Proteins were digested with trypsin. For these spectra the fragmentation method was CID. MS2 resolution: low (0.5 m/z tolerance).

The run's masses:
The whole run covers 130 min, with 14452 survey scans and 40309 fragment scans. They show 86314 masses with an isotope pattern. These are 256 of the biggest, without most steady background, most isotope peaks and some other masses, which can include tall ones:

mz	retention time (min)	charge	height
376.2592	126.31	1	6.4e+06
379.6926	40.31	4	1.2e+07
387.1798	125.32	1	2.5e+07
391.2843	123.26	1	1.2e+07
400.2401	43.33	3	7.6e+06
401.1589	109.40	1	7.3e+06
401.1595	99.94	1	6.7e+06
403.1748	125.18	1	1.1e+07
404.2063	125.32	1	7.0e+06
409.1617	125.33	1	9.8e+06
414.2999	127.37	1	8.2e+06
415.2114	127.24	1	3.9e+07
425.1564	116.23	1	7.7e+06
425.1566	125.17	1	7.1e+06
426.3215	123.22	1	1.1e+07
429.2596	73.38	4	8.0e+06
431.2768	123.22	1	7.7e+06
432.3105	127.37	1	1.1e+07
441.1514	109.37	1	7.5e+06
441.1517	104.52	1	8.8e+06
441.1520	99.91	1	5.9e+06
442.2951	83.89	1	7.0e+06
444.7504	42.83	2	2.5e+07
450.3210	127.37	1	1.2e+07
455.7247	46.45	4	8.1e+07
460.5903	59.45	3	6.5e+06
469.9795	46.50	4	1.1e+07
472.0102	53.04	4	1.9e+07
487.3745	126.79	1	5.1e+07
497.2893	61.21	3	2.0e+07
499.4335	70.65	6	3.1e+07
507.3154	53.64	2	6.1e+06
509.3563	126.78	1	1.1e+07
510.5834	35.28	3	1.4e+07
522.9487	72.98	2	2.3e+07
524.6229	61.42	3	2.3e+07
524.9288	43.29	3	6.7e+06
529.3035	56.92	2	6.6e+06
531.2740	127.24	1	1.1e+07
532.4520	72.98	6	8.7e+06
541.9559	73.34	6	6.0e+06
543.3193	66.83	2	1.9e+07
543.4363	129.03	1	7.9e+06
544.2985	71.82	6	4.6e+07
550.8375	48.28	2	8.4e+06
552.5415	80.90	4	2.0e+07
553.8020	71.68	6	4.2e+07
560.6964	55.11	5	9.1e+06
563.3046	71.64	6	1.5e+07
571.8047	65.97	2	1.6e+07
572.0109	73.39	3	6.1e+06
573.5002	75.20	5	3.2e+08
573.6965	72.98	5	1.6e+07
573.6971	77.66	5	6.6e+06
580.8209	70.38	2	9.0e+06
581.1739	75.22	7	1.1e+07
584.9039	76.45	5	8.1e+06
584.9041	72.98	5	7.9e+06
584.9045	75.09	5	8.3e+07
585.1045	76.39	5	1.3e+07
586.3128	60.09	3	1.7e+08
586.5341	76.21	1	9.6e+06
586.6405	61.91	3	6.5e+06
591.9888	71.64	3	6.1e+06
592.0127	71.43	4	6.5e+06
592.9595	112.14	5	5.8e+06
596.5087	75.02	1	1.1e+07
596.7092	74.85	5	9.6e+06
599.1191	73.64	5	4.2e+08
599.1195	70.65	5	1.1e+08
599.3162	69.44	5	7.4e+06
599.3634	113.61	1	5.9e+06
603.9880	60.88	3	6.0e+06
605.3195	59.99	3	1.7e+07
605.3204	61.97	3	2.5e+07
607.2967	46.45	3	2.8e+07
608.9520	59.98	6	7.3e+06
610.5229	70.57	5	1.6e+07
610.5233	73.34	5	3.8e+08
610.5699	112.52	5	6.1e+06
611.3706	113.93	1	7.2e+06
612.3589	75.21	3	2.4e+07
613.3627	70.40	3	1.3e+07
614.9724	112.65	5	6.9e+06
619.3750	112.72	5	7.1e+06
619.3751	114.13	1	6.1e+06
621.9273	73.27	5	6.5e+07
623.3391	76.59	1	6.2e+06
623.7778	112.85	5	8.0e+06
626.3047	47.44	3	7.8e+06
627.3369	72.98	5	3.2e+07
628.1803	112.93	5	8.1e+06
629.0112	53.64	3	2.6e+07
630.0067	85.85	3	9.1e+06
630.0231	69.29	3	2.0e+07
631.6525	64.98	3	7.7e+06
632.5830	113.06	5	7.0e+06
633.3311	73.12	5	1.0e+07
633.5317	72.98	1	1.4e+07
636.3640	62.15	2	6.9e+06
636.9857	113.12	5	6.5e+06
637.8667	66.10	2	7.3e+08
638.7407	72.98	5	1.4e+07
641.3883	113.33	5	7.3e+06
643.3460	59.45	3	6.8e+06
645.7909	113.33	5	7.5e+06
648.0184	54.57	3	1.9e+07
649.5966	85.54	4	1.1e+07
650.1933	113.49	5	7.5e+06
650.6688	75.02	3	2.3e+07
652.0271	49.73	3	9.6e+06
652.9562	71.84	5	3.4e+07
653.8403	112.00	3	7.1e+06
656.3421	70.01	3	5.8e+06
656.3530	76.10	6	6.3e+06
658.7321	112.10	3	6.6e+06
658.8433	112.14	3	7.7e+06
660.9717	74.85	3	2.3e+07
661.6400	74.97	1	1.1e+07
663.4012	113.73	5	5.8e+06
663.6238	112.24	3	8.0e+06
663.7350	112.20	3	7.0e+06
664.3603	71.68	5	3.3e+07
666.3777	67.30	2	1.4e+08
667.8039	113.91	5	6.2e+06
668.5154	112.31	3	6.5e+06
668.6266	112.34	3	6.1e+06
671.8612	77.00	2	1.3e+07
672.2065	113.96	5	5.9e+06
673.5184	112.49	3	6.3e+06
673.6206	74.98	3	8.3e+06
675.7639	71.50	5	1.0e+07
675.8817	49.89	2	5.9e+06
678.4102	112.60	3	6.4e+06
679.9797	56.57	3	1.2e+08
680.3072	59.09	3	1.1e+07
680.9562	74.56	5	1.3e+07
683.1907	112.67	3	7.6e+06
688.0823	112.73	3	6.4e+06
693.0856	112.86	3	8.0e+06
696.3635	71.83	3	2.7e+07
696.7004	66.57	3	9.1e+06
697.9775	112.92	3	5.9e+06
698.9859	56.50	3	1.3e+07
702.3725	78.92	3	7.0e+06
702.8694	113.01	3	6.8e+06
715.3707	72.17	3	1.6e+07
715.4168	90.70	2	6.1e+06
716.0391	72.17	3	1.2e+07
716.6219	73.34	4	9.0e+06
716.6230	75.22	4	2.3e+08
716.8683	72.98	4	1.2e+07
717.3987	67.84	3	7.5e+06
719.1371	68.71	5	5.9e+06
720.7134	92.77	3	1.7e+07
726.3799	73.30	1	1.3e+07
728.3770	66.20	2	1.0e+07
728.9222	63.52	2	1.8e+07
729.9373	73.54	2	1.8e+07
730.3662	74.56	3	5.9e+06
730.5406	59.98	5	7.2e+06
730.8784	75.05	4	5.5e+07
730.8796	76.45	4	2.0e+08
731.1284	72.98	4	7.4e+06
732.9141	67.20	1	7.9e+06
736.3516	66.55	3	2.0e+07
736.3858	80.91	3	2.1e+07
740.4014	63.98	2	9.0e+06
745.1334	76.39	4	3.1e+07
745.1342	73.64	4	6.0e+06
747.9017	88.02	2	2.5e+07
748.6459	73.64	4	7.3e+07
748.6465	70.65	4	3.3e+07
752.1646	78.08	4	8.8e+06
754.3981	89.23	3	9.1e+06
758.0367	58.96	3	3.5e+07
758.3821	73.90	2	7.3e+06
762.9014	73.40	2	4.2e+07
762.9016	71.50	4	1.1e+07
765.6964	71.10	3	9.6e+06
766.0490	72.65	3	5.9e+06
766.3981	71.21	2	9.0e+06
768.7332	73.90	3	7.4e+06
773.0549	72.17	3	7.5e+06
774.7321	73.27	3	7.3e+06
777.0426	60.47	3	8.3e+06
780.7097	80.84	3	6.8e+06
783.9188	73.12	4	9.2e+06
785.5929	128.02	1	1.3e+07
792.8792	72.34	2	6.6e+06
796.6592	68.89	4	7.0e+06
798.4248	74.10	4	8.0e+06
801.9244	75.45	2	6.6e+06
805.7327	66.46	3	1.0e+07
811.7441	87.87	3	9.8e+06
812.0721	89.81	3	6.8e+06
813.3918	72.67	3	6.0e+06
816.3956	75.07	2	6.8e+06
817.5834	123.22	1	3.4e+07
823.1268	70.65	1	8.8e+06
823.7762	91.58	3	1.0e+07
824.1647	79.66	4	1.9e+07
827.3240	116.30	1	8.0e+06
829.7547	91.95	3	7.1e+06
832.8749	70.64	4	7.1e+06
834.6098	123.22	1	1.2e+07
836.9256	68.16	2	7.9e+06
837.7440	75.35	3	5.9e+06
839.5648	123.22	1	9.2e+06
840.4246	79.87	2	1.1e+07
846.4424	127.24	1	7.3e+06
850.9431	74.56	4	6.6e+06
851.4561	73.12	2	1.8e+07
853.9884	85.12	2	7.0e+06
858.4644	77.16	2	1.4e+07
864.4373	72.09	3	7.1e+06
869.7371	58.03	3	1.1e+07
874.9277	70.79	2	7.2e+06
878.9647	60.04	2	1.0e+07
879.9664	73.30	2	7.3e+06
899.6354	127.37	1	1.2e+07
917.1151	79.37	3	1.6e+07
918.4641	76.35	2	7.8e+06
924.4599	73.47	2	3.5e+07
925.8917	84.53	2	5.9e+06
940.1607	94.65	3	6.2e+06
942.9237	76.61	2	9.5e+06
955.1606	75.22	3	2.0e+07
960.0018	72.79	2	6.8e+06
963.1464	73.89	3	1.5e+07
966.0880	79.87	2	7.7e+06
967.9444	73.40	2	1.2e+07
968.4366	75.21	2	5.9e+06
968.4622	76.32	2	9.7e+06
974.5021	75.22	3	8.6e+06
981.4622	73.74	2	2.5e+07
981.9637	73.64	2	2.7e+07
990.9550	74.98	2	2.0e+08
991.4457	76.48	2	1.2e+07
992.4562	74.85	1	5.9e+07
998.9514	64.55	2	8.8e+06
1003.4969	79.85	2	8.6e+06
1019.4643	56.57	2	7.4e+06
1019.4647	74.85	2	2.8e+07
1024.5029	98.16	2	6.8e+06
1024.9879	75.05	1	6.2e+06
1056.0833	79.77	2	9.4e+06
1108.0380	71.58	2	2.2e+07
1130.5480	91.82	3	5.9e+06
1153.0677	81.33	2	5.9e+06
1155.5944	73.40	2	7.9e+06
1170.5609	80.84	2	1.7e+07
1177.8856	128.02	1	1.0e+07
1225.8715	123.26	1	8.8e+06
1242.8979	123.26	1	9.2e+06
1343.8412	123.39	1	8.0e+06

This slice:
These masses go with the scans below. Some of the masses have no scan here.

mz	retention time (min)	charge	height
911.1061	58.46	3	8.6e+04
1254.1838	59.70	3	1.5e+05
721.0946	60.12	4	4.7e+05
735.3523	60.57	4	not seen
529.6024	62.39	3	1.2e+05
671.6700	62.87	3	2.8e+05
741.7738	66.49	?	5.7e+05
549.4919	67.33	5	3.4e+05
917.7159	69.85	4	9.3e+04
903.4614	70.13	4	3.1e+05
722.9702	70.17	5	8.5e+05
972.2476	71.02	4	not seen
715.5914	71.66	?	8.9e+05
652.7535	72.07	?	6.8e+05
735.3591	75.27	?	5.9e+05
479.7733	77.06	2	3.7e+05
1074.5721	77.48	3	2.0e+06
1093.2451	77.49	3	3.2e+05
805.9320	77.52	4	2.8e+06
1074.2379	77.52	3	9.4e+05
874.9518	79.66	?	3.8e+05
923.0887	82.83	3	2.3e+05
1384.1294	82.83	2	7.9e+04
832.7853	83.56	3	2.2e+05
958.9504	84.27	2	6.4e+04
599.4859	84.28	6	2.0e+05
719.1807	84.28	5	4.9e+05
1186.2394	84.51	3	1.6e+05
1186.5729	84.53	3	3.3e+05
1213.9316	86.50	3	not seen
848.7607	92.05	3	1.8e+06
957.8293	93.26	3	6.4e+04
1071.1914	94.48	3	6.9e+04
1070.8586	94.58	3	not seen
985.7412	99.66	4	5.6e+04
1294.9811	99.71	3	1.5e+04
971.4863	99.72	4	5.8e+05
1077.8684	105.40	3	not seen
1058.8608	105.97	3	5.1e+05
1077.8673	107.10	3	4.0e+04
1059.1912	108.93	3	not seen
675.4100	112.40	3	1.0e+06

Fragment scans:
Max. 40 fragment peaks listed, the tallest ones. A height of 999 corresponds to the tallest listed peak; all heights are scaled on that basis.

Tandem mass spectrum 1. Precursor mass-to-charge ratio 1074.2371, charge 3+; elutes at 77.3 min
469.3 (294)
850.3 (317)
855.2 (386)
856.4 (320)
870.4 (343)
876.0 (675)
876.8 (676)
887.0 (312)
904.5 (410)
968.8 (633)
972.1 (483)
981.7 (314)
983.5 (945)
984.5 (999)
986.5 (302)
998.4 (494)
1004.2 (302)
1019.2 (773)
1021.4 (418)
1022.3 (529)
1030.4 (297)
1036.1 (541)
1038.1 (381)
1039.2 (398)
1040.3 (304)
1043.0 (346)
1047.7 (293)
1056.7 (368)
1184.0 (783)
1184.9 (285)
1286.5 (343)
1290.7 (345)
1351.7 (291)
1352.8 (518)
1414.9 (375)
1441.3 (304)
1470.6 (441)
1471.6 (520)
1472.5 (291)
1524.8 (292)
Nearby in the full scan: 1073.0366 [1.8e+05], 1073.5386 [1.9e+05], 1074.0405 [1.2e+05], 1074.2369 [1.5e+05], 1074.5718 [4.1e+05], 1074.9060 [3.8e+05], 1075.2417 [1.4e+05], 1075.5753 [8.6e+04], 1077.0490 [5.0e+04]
Assignment: KNIILEEGKEILVGDVGQTVDDPYTTFVK
Certainty: fairly confident
Matched peaks: 1470.6 = y13, 469.3 = b4, 876.0 = b16^2, 904.5 = b17^2, 968.8 = b18^2, 1019.2 = b19^2, 1184.0 = b22^2, 1414.9 = b26^2

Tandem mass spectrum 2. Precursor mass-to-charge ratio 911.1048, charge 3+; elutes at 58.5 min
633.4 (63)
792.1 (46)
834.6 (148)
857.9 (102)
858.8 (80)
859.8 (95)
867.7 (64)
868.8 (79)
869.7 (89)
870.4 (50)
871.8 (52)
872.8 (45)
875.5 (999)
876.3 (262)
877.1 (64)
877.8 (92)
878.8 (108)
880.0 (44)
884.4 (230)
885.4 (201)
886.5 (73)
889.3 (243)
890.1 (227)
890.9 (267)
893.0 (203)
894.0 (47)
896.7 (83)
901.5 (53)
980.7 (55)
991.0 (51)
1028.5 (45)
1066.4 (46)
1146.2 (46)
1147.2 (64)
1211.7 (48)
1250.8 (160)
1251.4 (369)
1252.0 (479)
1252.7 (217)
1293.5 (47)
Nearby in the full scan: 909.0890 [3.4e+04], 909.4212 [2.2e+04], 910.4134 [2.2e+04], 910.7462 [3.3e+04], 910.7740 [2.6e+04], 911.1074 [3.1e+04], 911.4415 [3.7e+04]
Assignment: TKPIWTRN[+0.9840]PDDITQEEYGEFYK
Certainty: doubtful
Alternative assignments: TKPIWTRNPDDITQ[+0.9840]EEYGEFYK (doubtful); TKPIWTR[+0.9840]NPDDITQEEYGEFYK (doubtful)
Matched peaks for the leading candidate: 1293.5 = y10, 867.7 = y14^2, 1252.0 = y20^2, 877.8 = y21^3, 834.6 = b14^2, 1211.7 = b20^2, 890.1 = b15-18^2

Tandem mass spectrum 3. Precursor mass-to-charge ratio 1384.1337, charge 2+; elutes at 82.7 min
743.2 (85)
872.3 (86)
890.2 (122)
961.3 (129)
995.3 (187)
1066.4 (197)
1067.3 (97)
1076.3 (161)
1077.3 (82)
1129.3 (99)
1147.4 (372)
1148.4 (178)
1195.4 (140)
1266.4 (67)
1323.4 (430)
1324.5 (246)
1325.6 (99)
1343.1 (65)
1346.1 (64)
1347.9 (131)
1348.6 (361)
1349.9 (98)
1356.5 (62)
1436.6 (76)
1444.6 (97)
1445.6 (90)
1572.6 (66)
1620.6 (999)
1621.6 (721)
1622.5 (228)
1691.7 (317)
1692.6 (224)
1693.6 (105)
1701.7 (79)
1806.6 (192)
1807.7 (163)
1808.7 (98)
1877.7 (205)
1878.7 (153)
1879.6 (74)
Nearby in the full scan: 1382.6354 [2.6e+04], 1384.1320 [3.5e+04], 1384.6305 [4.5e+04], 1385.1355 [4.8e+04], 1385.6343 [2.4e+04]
Assignment: EELEELFADAPSLGAEAGDTDMSIEK
Certainty: fairly confident
Matched peaks: 995.3 = y9, 1066.4 = y10, 1195.4 = y11, 1266.4 = y12, 1323.4 = y13, 1436.6 = y14, 1620.6 = y16, 1691.7 = y17, 1806.6 = y18, 1877.7 = y19, 743.2 = b6, 890.2 = b7, 961.3 = b8, 1076.3 = b9, 1147.4 = b10, 1444.6 = b13, 1572.6 = b15, 1701.7 = b16, 872.3 = b7-18, 1129.3 = b10-18, 1067.3 = y10+i, 1077.3 = b9+i, 1148.4 = b10+i, 1324.5 = y13+i, 1445.6 = b13+i, 1621.6 = y16+i, 1692.6 = y17+i, 1807.7 = y18+i, 1878.7 = y19+i

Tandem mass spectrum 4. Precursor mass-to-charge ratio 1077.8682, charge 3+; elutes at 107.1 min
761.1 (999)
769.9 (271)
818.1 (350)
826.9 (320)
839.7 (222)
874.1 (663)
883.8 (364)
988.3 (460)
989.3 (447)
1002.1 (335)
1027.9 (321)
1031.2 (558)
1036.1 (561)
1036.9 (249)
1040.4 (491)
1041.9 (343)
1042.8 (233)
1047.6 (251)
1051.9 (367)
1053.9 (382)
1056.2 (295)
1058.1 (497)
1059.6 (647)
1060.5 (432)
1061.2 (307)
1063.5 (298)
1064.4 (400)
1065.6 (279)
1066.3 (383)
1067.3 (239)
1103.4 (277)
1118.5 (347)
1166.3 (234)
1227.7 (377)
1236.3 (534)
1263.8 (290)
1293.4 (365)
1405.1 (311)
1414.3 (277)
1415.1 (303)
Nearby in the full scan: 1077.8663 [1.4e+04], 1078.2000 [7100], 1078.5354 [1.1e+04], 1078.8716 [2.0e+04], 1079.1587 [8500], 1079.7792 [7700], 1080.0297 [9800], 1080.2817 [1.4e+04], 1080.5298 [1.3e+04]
Assignment: [+57.0215]-EDPLKDLNDLAQELISSGTFNIDQIEEK
Certainty: doubtful
Alternative assignments: EDPLKDLNDLAQE[+57.0215]LISSGTFNIDQIEEK (doubtful)
Matched peaks for the leading candidate: 761.1 = y6, 874.1 = y7, 988.3 = y8, 1236.3 = y10, 1293.4 = y11, 769.9 = b13^2, 1414.3 = b25^2

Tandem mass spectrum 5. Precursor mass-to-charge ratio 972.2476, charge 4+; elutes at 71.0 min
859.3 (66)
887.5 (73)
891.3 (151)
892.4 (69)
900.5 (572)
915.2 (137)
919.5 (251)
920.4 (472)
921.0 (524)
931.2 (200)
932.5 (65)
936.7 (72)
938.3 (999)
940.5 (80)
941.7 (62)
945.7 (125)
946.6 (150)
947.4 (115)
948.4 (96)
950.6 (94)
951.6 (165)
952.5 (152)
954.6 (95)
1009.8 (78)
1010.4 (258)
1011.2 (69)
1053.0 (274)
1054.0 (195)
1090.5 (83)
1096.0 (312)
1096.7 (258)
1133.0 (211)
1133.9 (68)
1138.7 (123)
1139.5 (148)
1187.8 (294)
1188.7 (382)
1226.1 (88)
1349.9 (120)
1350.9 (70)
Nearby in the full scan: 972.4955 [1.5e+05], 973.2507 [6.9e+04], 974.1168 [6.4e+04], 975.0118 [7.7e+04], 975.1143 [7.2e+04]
Assignment: none found

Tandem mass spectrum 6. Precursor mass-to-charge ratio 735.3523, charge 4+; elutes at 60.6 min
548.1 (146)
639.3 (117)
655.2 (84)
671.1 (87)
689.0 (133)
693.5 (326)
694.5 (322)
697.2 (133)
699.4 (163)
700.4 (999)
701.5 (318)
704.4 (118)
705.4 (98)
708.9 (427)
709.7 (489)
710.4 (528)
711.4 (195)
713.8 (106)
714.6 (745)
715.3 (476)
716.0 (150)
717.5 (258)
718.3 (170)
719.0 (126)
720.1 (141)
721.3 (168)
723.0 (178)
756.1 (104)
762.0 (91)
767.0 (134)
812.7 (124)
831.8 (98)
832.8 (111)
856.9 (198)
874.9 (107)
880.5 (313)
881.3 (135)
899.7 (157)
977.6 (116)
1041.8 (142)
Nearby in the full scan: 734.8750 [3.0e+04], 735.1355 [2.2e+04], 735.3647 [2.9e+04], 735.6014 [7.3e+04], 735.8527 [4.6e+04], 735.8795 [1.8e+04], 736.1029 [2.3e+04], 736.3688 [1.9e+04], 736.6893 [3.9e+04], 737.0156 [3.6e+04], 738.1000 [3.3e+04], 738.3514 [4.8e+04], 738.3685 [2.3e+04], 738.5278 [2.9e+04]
Assignment: no peptide assigned

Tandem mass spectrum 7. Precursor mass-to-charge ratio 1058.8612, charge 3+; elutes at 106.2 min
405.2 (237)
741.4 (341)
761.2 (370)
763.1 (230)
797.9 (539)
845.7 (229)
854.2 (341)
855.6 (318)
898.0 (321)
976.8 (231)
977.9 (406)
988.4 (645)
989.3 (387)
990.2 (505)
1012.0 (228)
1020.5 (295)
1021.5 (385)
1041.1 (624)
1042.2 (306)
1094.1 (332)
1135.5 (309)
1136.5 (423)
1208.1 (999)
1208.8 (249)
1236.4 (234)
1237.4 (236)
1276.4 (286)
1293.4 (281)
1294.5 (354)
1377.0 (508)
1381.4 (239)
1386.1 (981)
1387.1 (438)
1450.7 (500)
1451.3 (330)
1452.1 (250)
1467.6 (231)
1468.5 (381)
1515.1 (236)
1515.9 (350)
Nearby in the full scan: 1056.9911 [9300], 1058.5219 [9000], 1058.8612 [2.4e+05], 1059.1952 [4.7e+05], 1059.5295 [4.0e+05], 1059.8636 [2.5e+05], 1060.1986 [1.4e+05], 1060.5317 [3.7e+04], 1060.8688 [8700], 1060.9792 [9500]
Assignment: EDPLKDLNDLAQELISSGTFNIDQIEEK
Certainty: fairly confident
Matched peaks: 405.2 = y3, 761.2 = y6, 988.4 = y8, 1135.5 = y9, 1236.4 = y10, 1293.4 = y11, 1467.6 = y13, 741.4 = b13^2, 797.9 = b14^2, 854.2 = b15^2, 898.0 = b16^2, 1020.5 = b19^2, 1094.1 = b20^2, 1386.1 = b25^2, 1515.1 = b27^2, 1276.4 = y11-17, 1136.5 = b10-17, 845.7 = b15-18^2 or b15-17^2, 989.3 = y8+i

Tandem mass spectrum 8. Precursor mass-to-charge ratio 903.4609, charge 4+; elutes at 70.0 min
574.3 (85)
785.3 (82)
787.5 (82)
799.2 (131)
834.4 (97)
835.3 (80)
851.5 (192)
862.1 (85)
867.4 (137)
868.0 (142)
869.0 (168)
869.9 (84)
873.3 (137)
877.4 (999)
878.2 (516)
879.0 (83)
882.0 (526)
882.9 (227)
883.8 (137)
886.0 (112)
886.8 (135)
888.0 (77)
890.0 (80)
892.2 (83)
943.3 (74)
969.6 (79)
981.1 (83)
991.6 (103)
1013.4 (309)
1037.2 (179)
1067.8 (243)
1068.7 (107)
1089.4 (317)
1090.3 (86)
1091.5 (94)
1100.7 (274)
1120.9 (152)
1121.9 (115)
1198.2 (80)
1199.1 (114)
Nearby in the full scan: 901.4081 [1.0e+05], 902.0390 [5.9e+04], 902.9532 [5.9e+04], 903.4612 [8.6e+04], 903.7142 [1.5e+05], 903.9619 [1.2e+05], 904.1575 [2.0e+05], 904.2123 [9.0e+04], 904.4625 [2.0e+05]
Assignment: LGVHALSC[+57.0215]HGWVLGEHGDSSVPVWSGVNVAGVSLK
Certainty: fairly confident
Matched peaks: 574.3 = y6, 787.5 = y8, 943.3 = y10, 877.4 = b16^2, 1198.2 = b23^2, 1013.4 = b29^3, 1037.2 = b30^3

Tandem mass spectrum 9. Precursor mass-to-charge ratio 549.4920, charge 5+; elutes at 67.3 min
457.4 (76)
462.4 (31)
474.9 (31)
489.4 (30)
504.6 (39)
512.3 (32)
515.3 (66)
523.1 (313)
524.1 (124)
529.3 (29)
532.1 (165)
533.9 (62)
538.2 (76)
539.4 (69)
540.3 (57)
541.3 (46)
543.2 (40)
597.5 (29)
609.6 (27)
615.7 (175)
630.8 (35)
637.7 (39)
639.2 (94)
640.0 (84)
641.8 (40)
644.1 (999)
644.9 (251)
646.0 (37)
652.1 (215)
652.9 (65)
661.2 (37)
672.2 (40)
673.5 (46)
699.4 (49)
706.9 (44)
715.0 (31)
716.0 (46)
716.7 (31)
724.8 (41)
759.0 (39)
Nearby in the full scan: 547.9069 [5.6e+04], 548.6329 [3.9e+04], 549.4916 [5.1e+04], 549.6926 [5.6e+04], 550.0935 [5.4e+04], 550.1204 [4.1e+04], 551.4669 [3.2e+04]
Assignment: unidentified

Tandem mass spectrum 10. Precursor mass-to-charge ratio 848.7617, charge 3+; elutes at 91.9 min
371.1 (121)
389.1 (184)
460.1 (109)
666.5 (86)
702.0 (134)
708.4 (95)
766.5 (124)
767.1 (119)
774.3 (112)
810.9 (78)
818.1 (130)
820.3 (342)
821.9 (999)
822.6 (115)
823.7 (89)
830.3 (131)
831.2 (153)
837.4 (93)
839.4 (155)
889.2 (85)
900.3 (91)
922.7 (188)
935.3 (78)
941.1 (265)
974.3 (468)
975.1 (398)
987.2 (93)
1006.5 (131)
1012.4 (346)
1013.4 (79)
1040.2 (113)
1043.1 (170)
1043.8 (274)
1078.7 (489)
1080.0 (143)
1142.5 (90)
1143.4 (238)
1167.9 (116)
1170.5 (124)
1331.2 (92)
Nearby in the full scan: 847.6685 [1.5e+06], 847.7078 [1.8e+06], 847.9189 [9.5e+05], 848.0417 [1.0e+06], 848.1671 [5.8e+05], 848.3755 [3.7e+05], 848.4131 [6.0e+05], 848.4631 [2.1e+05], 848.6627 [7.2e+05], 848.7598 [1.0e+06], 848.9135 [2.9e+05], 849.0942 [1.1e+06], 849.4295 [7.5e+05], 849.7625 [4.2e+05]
Assignment: [+57.0215]-LEGDSTDLSDQIAELQAQIAELK
Certainty: doubtful
Alternative assignments: LEGDSTDLSD[+57.0215]QIAELQAQIAELK (doubtful)
Matched peaks for the leading candidate: 389.1 = y3, 460.1 = y4, 900.3 = y8, 1142.5 = y10, 666.5 = b12^2, 702.0 = b13^2, 766.5 = b14^2, 922.7 = b17^2, 1043.1 = b19^2, 1078.7 = b20^2, 1143.4 = b21^2

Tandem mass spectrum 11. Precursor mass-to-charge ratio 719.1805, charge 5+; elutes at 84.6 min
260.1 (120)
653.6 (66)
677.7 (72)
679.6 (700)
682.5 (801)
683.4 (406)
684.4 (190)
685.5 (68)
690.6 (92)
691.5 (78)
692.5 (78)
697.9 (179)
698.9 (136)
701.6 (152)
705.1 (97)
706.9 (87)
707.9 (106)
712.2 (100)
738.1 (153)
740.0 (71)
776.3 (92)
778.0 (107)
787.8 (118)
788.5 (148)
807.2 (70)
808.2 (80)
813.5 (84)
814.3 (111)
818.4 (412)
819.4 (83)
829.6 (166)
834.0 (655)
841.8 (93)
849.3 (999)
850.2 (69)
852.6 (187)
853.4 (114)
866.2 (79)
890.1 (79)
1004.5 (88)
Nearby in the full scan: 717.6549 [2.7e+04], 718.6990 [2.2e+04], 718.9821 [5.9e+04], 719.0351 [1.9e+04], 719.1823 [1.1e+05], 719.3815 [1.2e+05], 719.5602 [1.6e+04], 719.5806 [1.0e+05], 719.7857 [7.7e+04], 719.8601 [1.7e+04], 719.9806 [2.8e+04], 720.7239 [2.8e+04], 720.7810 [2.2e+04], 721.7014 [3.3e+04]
Assignment: ALHYGREC[+57.0215]AN[+0.9840]GYLELLDHVLLTLQKPNPDLK
Certainty: tentative
Alternative assignments: ALHYGREC[+57.0215]ANGYLELLDHVLLTLQKPNPDLK selected as M+1 (doubtful); ALHYGR[+0.9840]EC[+57.0215]ANGYLELLDHVLLTLQKPNPDLK (doubtful)
Matched peaks for the leading candidate: 260.1 = y2, 740.0 = y13^2, 788.5 = y20^3, 807.2 = y21^3, 818.4 = b14^2, 776.3 = b20^3

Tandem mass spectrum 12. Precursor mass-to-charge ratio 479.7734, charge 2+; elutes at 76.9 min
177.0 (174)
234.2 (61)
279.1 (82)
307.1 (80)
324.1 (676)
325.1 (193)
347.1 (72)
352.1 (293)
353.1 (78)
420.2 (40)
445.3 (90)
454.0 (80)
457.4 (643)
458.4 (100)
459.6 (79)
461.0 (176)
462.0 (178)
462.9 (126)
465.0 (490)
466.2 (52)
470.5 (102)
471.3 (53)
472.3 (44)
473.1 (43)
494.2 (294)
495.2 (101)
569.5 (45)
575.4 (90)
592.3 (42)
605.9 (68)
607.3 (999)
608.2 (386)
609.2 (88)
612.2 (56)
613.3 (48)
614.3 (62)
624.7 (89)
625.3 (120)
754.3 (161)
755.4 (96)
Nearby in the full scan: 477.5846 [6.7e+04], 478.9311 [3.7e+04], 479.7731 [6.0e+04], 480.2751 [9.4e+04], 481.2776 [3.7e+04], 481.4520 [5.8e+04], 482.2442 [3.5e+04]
Assignment: [+57.0215]-FFLFLSK
Certainty: fairly confident
Matched peaks: 234.2 = y2, 347.1 = y3, 494.2 = y4, 607.3 = y5, 754.3 = y6, 352.1 = b2, 465.0 = b3, 612.2 = b4, 177.0 = a1, 324.1 = a2, 470.5 = p-18^2, 353.1 = b2+i, 466.2 = b3+i, 495.2 = y4+i, 608.2 = y5+i, 755.4 = y6+i

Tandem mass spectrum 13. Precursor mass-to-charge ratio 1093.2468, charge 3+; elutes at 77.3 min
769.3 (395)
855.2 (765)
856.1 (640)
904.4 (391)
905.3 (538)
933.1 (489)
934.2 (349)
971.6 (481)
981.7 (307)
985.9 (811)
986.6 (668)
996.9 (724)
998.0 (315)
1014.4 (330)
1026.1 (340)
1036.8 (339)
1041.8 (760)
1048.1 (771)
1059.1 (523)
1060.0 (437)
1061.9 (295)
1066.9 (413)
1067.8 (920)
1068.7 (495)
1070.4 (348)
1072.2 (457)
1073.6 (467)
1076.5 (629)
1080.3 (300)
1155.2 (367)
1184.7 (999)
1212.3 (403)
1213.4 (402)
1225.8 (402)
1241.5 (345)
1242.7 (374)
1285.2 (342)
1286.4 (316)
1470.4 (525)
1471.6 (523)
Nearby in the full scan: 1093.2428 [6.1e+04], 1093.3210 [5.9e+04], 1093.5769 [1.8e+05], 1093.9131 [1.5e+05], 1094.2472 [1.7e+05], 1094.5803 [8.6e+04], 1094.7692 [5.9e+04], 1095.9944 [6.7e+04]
Assignment: [+57.0215]-KNIILEEGKEILVGDVGQTVDDPYTTFVK
Certainty: doubtful
Matched peaks: 855.2 = y7, 1285.2 = y11, 1470.4 = y13, 904.4 = b16^2, 933.1 = b17^2, 996.9 = b18^2, 1212.3 = b22^2, 1286.4 = y11+i, 1471.6 = y13+i

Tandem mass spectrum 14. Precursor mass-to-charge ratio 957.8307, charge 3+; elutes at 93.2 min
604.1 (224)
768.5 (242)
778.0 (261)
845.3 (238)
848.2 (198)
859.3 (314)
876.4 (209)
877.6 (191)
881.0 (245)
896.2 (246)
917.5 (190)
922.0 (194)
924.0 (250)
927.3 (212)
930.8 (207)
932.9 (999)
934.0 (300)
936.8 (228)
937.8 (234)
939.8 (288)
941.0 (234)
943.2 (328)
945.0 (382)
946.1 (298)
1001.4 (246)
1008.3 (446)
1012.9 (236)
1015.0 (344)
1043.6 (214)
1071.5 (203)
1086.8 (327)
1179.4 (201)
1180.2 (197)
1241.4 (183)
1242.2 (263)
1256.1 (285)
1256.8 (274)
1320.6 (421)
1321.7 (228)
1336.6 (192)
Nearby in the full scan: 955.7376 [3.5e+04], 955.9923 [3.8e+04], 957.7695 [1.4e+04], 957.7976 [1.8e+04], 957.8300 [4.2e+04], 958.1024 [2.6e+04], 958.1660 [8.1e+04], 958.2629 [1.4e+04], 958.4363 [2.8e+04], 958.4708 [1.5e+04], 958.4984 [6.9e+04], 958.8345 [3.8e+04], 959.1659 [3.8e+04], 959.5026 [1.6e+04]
Assignment: unassigned

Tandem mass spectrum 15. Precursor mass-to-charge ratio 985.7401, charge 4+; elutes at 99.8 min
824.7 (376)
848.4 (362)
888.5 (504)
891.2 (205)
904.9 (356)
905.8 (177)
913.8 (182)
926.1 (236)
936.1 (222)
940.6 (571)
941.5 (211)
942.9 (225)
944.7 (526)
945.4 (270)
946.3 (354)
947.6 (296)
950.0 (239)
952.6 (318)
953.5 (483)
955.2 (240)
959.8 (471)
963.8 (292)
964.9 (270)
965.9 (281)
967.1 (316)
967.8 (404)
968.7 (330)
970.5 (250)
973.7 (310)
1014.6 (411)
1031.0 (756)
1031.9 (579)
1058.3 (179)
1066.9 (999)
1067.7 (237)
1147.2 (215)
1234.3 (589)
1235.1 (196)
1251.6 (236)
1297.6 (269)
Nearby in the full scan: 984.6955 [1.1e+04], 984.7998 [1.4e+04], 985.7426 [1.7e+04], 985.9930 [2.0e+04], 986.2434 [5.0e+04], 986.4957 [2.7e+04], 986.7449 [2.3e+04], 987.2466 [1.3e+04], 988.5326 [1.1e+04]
Assignment: no confident match

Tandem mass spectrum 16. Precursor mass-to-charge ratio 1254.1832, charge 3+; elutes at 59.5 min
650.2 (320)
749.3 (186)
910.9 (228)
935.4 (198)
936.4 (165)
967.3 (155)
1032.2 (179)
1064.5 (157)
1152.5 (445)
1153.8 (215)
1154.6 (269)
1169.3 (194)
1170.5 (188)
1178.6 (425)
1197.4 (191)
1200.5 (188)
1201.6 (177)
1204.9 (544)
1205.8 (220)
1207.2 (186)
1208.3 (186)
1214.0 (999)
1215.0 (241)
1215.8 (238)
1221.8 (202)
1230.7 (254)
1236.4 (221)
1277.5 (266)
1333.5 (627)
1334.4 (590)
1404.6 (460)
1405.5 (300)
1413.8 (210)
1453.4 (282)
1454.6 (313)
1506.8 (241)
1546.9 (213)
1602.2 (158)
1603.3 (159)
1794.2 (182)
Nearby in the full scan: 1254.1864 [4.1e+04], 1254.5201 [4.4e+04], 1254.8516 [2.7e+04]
Assignment: VDVDEYDENKFVDEEDGGDGQAGPDEGEVDSC[+57.0215]LR selected as M+1
Certainty: leaning
Alternative assignments: VDVDEYDEN[+0.9840]KFVDEEDGGDGQAGPDEGEVDSC[+57.0215]LR (doubtful)
Matched peaks for the leading candidate: 650.2 = y5, 749.3 = y6, 935.4 = y8, 1064.5 = y9, 1333.5 = y12, 1404.6 = y13, 967.3 = y19^2, 1032.2 = y20^2, 1277.5 = y24^2, 1178.6 = b21^2, 1214.0 = b22^2, 1169.3 = b21-18^2, 1204.9 = b22-18^2, 1453.4 = b12 or y27-18^2, 1334.4 = y12+i, 1405.5 = y13+i

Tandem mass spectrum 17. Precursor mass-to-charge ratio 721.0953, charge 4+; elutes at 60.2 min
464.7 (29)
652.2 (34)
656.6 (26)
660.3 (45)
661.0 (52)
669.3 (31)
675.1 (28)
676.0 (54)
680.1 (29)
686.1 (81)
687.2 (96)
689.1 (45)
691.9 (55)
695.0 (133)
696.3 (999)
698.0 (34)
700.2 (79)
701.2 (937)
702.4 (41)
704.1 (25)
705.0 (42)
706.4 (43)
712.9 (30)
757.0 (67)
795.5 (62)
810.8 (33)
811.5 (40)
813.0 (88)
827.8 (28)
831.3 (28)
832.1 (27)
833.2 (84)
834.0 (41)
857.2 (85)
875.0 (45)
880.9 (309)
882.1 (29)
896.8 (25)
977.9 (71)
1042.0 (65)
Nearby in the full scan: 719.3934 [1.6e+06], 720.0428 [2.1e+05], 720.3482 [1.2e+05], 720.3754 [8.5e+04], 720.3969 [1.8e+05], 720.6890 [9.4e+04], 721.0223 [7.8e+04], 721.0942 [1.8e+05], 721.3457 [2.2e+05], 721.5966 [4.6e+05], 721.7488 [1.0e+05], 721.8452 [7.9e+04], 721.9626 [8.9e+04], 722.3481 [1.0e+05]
Assignment: IEAANDGEGAYEAELAVHLPPGAHYMR
Certainty: fairly confident
Matched peaks: 695.0 = y19^3, 833.2 = y23^3, 880.9 = y25^3, 857.2 = b9 or y24^3

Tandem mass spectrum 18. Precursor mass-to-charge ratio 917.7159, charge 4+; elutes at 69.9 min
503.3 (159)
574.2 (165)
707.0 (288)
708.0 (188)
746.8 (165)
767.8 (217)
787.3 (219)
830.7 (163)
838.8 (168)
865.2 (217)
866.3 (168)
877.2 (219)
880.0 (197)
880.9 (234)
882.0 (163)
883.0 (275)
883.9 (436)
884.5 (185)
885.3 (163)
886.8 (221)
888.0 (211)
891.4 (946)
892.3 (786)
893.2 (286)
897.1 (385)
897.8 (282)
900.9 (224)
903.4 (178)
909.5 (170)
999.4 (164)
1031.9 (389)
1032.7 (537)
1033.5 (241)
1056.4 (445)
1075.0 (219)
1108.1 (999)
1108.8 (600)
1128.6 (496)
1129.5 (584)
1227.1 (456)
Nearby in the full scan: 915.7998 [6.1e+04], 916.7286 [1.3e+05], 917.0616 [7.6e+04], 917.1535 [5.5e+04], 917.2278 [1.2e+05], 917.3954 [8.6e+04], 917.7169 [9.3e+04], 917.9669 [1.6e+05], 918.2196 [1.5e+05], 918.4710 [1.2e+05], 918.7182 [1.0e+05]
Assignment: [+57.0215]-LGVHALSC[+57.0215]HGWVLGEHGDSSVPVWSGVNVAGVSLK
Certainty: doubtful
Matched peaks: 503.3 = y5, 886.8 = y9, 1032.7 = b9, 1128.6 = b21^2, 909.5 = b25^3, 1108.1 = b32^3

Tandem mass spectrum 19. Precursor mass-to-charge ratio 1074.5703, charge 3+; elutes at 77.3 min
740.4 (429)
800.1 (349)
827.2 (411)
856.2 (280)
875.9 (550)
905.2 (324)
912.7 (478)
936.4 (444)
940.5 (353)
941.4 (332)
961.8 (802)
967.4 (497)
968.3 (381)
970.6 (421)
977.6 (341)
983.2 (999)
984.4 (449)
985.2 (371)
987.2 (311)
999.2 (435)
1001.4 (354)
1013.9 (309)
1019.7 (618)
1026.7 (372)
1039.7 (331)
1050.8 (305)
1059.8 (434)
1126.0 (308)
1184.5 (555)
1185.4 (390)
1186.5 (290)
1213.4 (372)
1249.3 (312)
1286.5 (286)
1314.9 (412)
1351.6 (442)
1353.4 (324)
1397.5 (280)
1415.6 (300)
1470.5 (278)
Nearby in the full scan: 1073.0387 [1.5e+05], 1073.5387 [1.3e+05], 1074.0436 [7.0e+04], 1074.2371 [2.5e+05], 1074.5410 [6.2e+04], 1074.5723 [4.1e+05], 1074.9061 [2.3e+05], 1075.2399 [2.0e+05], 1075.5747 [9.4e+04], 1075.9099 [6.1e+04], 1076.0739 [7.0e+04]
Assignment: KNIILEEGKEILVGDVGQTVDDPYTTFVK selected as M+1
Certainty: doubtful
Matched peaks: 970.6 = y8, 1184.5 = y10, 1470.5 = y13, 977.6 = y18^2, 875.9 = b16^2, 1126.0 = b21^2, 1185.4 = y10+i

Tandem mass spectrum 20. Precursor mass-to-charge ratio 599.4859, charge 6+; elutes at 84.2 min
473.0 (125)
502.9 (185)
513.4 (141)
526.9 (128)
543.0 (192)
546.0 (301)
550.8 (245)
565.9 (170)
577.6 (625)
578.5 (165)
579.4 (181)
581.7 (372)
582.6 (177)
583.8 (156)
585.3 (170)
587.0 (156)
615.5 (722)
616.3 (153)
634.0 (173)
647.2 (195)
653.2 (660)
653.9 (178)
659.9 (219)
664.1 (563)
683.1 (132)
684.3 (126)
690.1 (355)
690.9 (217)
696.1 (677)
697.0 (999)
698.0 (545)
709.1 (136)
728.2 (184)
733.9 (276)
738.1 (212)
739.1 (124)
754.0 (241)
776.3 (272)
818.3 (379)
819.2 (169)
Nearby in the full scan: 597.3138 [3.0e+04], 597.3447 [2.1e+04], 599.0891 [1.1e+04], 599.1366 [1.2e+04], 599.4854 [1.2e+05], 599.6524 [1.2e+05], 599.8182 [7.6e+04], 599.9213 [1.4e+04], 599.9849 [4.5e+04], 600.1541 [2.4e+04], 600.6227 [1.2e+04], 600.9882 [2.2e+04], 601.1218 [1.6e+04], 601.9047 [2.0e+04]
Assignment: ALHYGREC[+57.0215]ANGYLELLDHVLLTLQKPNPDLK selected as M+1
Certainty: tentative
Alternative assignments: ALHYGREC[+57.0215]AN[+0.9840]GYLELLDHVLLTLQKPNPDLK (doubtful)
Matched peaks for the leading candidate: 653.2 = y17^3, 587.0 = b10^2, 697.0 = b12^2, 615.5 = b11^2 or y16^3

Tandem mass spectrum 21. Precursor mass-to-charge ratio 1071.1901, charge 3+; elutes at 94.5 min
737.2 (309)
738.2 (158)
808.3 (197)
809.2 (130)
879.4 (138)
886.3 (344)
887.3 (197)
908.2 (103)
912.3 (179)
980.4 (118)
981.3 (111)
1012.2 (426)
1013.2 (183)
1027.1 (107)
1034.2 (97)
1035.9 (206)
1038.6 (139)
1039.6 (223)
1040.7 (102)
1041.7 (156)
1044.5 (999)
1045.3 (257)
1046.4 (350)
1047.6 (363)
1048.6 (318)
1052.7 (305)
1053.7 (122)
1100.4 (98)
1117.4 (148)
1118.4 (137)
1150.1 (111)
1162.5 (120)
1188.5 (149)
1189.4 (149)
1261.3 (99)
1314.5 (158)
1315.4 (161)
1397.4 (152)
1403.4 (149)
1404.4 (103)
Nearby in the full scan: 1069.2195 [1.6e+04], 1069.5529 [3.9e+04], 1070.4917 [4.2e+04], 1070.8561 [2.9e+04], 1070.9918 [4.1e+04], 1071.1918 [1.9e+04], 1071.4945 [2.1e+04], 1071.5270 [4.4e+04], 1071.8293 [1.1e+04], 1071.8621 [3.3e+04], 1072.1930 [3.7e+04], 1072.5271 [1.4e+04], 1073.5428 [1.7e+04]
Assignment: QLISGNLDAPEGGLDAIMQVAAC[+57.0215]PEEIGWR selected as M+1
Certainty: tentative
Matched peaks: 886.3 = y7, 1046.4 = y8, 1117.4 = y9, 1188.5 = y10, 980.4 = y17^2, 1150.1 = y21^2, 912.3 = b9, 1012.2 = b20^2, 1047.6 = b21^2, 1397.4 = b27^2, 1100.4 = y9-17, 1038.6 = b21-18^2, 887.3 = y7+i

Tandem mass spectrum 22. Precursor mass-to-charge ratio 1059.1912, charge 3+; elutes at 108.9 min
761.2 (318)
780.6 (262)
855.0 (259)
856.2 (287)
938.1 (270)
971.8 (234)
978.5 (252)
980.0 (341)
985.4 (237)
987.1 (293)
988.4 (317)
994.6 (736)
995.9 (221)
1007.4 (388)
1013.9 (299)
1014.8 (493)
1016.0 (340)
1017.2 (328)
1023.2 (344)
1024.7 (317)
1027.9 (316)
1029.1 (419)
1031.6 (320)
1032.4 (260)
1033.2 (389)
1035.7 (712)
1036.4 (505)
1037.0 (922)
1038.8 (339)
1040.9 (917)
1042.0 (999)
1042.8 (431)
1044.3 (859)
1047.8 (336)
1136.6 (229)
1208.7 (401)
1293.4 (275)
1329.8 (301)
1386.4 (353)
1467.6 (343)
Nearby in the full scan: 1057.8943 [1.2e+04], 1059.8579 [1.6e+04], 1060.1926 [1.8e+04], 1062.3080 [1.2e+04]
Assignment: EDPLKDLN[+0.9840]DLAQELISSGTFNIDQIEEK
Certainty: doubtful
Alternative assignments: EDPLKDLNDLAQ[+0.9840]ELISSGTFNIDQIEEK (doubtful)
Matched peaks for the leading candidate: 761.2 = y6, 988.4 = y8, 1293.4 = y11, 1467.6 = y13, 855.0 = b15^2, 1329.8 = b24^2, 1386.4 = b25^2, 1136.6 = b10-18

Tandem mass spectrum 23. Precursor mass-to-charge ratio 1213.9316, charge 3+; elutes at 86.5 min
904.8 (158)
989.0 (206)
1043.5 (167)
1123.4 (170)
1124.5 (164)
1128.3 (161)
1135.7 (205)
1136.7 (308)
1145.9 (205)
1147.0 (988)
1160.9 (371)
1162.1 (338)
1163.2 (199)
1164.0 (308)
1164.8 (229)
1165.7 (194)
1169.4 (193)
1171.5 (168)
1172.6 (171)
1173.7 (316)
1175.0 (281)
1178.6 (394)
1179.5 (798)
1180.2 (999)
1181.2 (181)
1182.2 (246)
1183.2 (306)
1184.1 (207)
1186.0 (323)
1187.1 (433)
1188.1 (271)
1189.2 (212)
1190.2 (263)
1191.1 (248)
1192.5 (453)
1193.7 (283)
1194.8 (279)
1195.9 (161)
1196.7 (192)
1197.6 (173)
Assignment: unidentified

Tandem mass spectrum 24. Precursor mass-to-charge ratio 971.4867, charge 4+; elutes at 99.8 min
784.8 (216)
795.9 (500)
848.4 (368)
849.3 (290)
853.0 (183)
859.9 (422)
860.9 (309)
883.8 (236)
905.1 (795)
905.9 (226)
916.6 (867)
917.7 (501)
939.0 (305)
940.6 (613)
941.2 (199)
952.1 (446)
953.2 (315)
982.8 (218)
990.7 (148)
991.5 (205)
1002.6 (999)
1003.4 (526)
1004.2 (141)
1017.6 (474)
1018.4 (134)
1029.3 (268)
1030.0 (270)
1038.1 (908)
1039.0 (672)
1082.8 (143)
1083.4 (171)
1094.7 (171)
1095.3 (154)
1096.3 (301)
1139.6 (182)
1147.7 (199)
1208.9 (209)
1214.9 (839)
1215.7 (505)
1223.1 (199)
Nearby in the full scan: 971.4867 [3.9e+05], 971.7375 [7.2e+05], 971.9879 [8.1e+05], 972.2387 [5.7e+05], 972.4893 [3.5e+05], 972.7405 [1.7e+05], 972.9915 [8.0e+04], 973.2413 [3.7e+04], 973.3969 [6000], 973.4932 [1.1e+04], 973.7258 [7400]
Assignment: IQLLEEELDRAQEQLATALQNLEEAEKAADESER
Certainty: fairly confident
Matched peaks: 952.1 = y17^2, 1002.6 = y18^2, 1038.1 = y19^2, 1094.7 = y20^2, 1223.1 = y22^2, 848.4 = b14^2, 991.5 = b17^2, 1083.4 = b9 or b19^2

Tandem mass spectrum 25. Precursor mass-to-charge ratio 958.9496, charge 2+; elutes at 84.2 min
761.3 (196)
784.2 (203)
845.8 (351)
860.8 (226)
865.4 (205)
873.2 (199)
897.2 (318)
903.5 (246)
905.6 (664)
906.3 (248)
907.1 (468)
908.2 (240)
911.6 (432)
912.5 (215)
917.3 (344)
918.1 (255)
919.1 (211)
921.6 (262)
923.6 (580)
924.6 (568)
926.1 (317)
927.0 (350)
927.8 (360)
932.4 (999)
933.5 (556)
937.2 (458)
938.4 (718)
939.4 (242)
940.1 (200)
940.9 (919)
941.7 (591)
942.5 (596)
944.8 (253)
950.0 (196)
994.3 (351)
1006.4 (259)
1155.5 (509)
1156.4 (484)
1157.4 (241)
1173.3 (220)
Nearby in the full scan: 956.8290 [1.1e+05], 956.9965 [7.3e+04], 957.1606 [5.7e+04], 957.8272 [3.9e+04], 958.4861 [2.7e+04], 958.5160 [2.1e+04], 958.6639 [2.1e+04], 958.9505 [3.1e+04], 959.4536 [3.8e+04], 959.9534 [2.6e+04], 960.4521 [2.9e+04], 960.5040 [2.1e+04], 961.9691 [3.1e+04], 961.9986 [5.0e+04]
Assignment: ALYDFEALEEDELGFR
Certainty: tentative
Matched peaks: 865.4 = y7, 994.3 = y8, 923.6 = y15^2 or b8, 950.0 = p-18^2

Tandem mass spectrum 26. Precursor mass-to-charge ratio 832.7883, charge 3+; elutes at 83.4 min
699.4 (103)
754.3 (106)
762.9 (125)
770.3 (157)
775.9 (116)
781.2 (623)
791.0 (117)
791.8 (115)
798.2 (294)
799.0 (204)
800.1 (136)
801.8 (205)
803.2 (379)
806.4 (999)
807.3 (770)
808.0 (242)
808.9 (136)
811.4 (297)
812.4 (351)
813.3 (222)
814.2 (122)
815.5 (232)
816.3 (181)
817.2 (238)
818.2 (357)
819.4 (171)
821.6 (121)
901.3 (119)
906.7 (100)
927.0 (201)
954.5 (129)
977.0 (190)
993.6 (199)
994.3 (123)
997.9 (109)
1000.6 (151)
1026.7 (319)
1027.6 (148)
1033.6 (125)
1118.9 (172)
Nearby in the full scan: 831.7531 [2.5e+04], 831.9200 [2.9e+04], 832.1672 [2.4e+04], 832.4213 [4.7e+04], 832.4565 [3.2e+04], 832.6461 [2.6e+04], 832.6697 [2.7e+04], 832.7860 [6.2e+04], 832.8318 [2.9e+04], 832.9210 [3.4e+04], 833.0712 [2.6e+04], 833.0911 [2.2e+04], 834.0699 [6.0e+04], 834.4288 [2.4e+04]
Assignment: RASELAVSEVAGLLQADLQNGLNK
Certainty: fairly confident
Matched peaks: 901.3 = y8, 762.9 = b15^2, 1033.6 = b20^2, 1118.9 = b22^2, 954.5 = y9-18

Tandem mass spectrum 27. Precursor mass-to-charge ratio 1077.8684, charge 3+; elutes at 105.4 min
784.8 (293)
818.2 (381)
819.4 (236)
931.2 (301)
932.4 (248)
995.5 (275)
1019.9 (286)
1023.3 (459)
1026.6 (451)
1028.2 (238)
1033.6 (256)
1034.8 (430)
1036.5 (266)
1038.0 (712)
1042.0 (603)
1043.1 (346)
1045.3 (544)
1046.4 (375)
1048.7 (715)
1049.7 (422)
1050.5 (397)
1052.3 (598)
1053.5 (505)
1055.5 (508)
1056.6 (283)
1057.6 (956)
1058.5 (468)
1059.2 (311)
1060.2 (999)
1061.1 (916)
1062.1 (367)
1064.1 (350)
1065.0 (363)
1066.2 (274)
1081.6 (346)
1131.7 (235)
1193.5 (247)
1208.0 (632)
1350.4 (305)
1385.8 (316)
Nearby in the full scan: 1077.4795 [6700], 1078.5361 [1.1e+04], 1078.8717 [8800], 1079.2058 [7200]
Assignment: EDPLKDLNDLAQELISSGTFNIDQIEE[+57.0215]K
Certainty: doubtful
Alternative assignments: EDPLKDLNDLAQELISSGTFNIDQIE[+57.0215]EK (doubtful); EDPLKDLNDLAQELISSGTFNID[+57.0215]QIEEK (doubtful)
Matched peaks for the leading candidate: 818.2 = y6, 1045.3 = y8, 1208.0 = b22^2, 1385.8 = b25^2, 995.5 = y17-18^2, 1046.4 = y8+i

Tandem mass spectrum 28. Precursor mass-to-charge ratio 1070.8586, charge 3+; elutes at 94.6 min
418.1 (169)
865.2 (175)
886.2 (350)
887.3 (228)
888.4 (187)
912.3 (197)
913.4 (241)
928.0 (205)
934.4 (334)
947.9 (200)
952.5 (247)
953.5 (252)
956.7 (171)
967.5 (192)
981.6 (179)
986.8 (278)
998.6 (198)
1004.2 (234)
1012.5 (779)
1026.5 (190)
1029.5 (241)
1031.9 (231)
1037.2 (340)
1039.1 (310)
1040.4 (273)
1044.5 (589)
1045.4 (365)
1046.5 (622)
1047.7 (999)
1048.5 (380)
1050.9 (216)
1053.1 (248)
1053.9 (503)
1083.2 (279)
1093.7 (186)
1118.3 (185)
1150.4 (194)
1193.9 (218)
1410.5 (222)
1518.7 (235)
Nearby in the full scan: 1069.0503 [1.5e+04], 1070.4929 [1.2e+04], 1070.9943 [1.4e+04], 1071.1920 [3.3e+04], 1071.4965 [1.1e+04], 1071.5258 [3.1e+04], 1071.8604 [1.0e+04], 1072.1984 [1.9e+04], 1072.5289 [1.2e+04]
Assignment: QLISGNLDAPEGGLDAIMQVAAC[+57.0215]PEEIGWR
Certainty: tentative
Matched peaks: 418.1 = y3, 886.2 = y7, 1046.5 = y8, 1037.2 = y19^2, 1150.4 = y21^2, 912.3 = b9, 1012.5 = b20^2, 1047.7 = b21^2, 1083.2 = b22^2, 1518.7 = b29^2, 1029.5 = y8-17, 953.5 = b19-18^2, 981.6 = a10, 887.3 = y7+i

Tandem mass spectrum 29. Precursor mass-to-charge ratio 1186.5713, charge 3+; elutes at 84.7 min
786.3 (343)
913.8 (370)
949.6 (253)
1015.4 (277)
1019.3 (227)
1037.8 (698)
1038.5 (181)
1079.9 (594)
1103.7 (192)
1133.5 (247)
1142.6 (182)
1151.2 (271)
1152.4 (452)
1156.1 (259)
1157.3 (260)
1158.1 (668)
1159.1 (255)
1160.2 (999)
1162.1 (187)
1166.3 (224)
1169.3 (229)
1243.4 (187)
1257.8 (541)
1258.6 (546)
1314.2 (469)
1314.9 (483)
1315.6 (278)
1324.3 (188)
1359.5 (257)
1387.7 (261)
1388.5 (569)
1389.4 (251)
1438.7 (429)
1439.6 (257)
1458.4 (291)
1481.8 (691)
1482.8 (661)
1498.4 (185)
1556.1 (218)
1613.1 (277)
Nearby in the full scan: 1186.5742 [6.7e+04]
Assignment: FGQDFSTFLEAGVEMAGQAPSQEDRAQVVSNLK selected as M+1
Certainty: doubtful
Matched peaks: 1258.6 = y11, 913.8 = y17^2, 1079.9 = y20^2, 1257.8 = y24^2, 1314.2 = y25^2, 1387.7 = y26^2, 1438.7 = y27^2, 1481.8 = y28^2, 1613.1 = y30^2, 1243.4 = b11, 949.6 = y18^2 or b18-18^2, 1015.4 = y19^2 or a9

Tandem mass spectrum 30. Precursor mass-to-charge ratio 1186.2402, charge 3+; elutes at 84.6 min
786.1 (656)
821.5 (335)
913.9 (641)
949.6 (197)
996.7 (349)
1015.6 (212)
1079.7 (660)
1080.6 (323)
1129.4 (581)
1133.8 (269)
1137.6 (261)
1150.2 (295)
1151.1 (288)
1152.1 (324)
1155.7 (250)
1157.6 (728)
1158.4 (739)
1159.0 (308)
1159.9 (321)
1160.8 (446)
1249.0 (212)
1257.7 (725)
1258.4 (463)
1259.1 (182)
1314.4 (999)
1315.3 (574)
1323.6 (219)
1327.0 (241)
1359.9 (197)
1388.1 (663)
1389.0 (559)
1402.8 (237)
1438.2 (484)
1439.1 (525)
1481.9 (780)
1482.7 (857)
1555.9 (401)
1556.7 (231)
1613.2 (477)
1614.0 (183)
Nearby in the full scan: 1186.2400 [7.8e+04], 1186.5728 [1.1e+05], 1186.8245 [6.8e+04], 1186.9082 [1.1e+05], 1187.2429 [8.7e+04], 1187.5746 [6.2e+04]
Assignment: FGQDFSTFLEAGVEMAGQAPSQEDRAQVVSNLK
Certainty: fairly confident
Matched peaks: 786.1 = y14^2, 913.9 = y17^2, 1079.7 = y20^2, 1129.4 = y21^2, 1157.6 = y22^2, 1257.7 = y24^2, 1314.4 = y25^2, 1388.1 = y26^2, 1438.2 = y27^2, 1481.9 = y28^2, 1613.2 = y30^2, 1137.6 = y32^3, 1150.2 = b22^2, 949.6 = y18^2 or b18-18^2, 1249.0 = y24-18^2 or y24-17^2

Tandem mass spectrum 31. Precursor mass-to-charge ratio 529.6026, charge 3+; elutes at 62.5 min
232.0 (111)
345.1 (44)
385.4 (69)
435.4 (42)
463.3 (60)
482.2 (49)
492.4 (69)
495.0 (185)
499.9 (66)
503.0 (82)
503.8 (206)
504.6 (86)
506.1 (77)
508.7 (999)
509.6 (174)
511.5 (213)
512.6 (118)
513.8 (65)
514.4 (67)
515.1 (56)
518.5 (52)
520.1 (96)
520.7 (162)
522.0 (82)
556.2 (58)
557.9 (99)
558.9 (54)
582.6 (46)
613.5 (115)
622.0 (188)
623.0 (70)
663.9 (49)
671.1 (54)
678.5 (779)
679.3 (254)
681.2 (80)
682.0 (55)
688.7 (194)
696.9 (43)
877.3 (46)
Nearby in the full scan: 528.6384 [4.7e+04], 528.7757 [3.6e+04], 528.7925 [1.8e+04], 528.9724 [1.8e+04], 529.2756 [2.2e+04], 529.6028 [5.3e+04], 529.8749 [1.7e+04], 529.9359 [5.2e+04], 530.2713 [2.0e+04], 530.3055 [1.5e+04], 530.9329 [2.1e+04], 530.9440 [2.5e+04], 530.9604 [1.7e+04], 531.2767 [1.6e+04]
Assignment: AC[+57.0215]LQMTITWHLGR
Certainty: confident
Matched peaks: 482.2 = y4, 385.4 = y6^2, 492.4 = y8^2, 557.9 = y9^2, 232.0 = y2 or b2, 622.0 = y10^2 or b10^2, 678.5 = y11^2 or b11^2

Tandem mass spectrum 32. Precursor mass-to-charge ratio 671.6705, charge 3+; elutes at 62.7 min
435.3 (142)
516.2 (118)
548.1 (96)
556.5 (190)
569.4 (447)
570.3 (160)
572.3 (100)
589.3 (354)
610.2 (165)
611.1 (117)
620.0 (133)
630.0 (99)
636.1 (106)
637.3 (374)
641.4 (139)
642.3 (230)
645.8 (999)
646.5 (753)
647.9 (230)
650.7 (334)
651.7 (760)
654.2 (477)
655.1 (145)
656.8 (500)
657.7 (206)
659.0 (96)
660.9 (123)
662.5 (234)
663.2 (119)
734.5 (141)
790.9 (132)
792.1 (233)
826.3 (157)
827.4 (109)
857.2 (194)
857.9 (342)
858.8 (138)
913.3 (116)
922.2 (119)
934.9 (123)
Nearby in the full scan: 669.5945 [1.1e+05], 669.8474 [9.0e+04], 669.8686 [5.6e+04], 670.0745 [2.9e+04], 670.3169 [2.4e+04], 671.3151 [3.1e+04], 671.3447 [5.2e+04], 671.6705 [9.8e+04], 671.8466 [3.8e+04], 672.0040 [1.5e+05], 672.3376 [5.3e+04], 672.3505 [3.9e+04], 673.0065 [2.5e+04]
Assignment: [+57.0215]-LEMDLKDLEAHIDTANK
Certainty: doubtful
Matched peaks: 548.1 = y5, 435.3 = y8^2, 556.5 = y10^2, 734.5 = y13^2, 792.1 = y14^2, 922.2 = y16^2, 790.9 = b13^2

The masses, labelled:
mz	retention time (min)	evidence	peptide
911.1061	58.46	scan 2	TKPIWTRN[+0.9840]PDDITQEEYGEFYK (only a guess)
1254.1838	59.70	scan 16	VDVDEYDENKFVDEEDGGDGQAGPDEGEVDSC[+57.0215]LR selected as M+1 (uncertain)
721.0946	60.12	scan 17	IEAANDGEGAYEAELAVHLPPGAHYMR
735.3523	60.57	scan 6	unlabelled
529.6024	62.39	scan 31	AC[+57.0215]LQMTITWHLGR
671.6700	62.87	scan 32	[+57.0215]-LEMDLKDLEAHIDTANK (only a guess)
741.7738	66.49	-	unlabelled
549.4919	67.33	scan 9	unlabelled
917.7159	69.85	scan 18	[+57.0215]-LGVHALSC[+57.0215]HGWVLGEHGDSSVPVWSGVNVAGVSLK (only a guess)
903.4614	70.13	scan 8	LGVHALSC[+57.0215]HGWVLGEHGDSSVPVWSGVNVAGVSLK
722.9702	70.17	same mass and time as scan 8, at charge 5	LGVHALSC[+57.0215]HGWVLGEHGDSSVPVWSGVNVAGVSLK
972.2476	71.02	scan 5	unlabelled
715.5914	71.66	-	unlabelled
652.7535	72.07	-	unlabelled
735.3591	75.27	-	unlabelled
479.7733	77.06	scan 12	[+57.0215]-FFLFLSK
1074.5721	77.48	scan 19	KNIILEEGKEILVGDVGQTVDDPYTTFVK selected as M+1 (only a guess)
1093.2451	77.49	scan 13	[+57.0215]-KNIILEEGKEILVGDVGQTVDDPYTTFVK (only a guess)
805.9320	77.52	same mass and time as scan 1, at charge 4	KNIILEEGKEILVGDVGQTVDDPYTTFVK
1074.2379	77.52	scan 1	KNIILEEGKEILVGDVGQTVDDPYTTFVK
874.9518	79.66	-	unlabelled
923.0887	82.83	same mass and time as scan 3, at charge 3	EELEELFADAPSLGAEAGDTDMSIEK
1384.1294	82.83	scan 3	EELEELFADAPSLGAEAGDTDMSIEK
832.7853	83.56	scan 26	RASELAVSEVAGLLQADLQNGLNK
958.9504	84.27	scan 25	ALYDFEALEEDELGFR (uncertain)
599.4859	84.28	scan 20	ALHYGREC[+57.0215]ANGYLELLDHVLLTLQKPNPDLK selected as M+1 (uncertain)
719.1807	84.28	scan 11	ALHYGREC[+57.0215]AN[+0.9840]GYLELLDHVLLTLQKPNPDLK (uncertain)
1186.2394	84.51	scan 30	FGQDFSTFLEAGVEMAGQAPSQEDRAQVVSNLK
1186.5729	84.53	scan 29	FGQDFSTFLEAGVEMAGQAPSQEDRAQVVSNLK selected as M+1 (only a guess)
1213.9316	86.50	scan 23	unlabelled
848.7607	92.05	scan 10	[+57.0215]-LEGDSTDLSDQIAELQAQIAELK (only a guess)
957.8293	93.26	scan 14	unlabelled
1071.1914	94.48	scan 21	QLISGNLDAPEGGLDAIMQVAAC[+57.0215]PEEIGWR selected as M+1 (uncertain)
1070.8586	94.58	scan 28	QLISGNLDAPEGGLDAIMQVAAC[+57.0215]PEEIGWR (uncertain)
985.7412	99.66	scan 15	unlabelled
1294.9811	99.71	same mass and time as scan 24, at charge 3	IQLLEEELDRAQEQLATALQNLEEAEKAADESER
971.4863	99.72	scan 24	IQLLEEELDRAQEQLATALQNLEEAEKAADESER
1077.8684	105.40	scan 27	EDPLKDLNDLAQELISSGTFNIDQIEE[+57.0215]K (only a guess)
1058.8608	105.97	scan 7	EDPLKDLNDLAQELISSGTFNIDQIEEK
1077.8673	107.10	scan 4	[+57.0215]-EDPLKDLNDLAQELISSGTFNIDQIEEK (only a guess)
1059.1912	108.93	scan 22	EDPLKDLN[+0.9840]DLAQELISSGTFNIDQIEEK (only a guess)
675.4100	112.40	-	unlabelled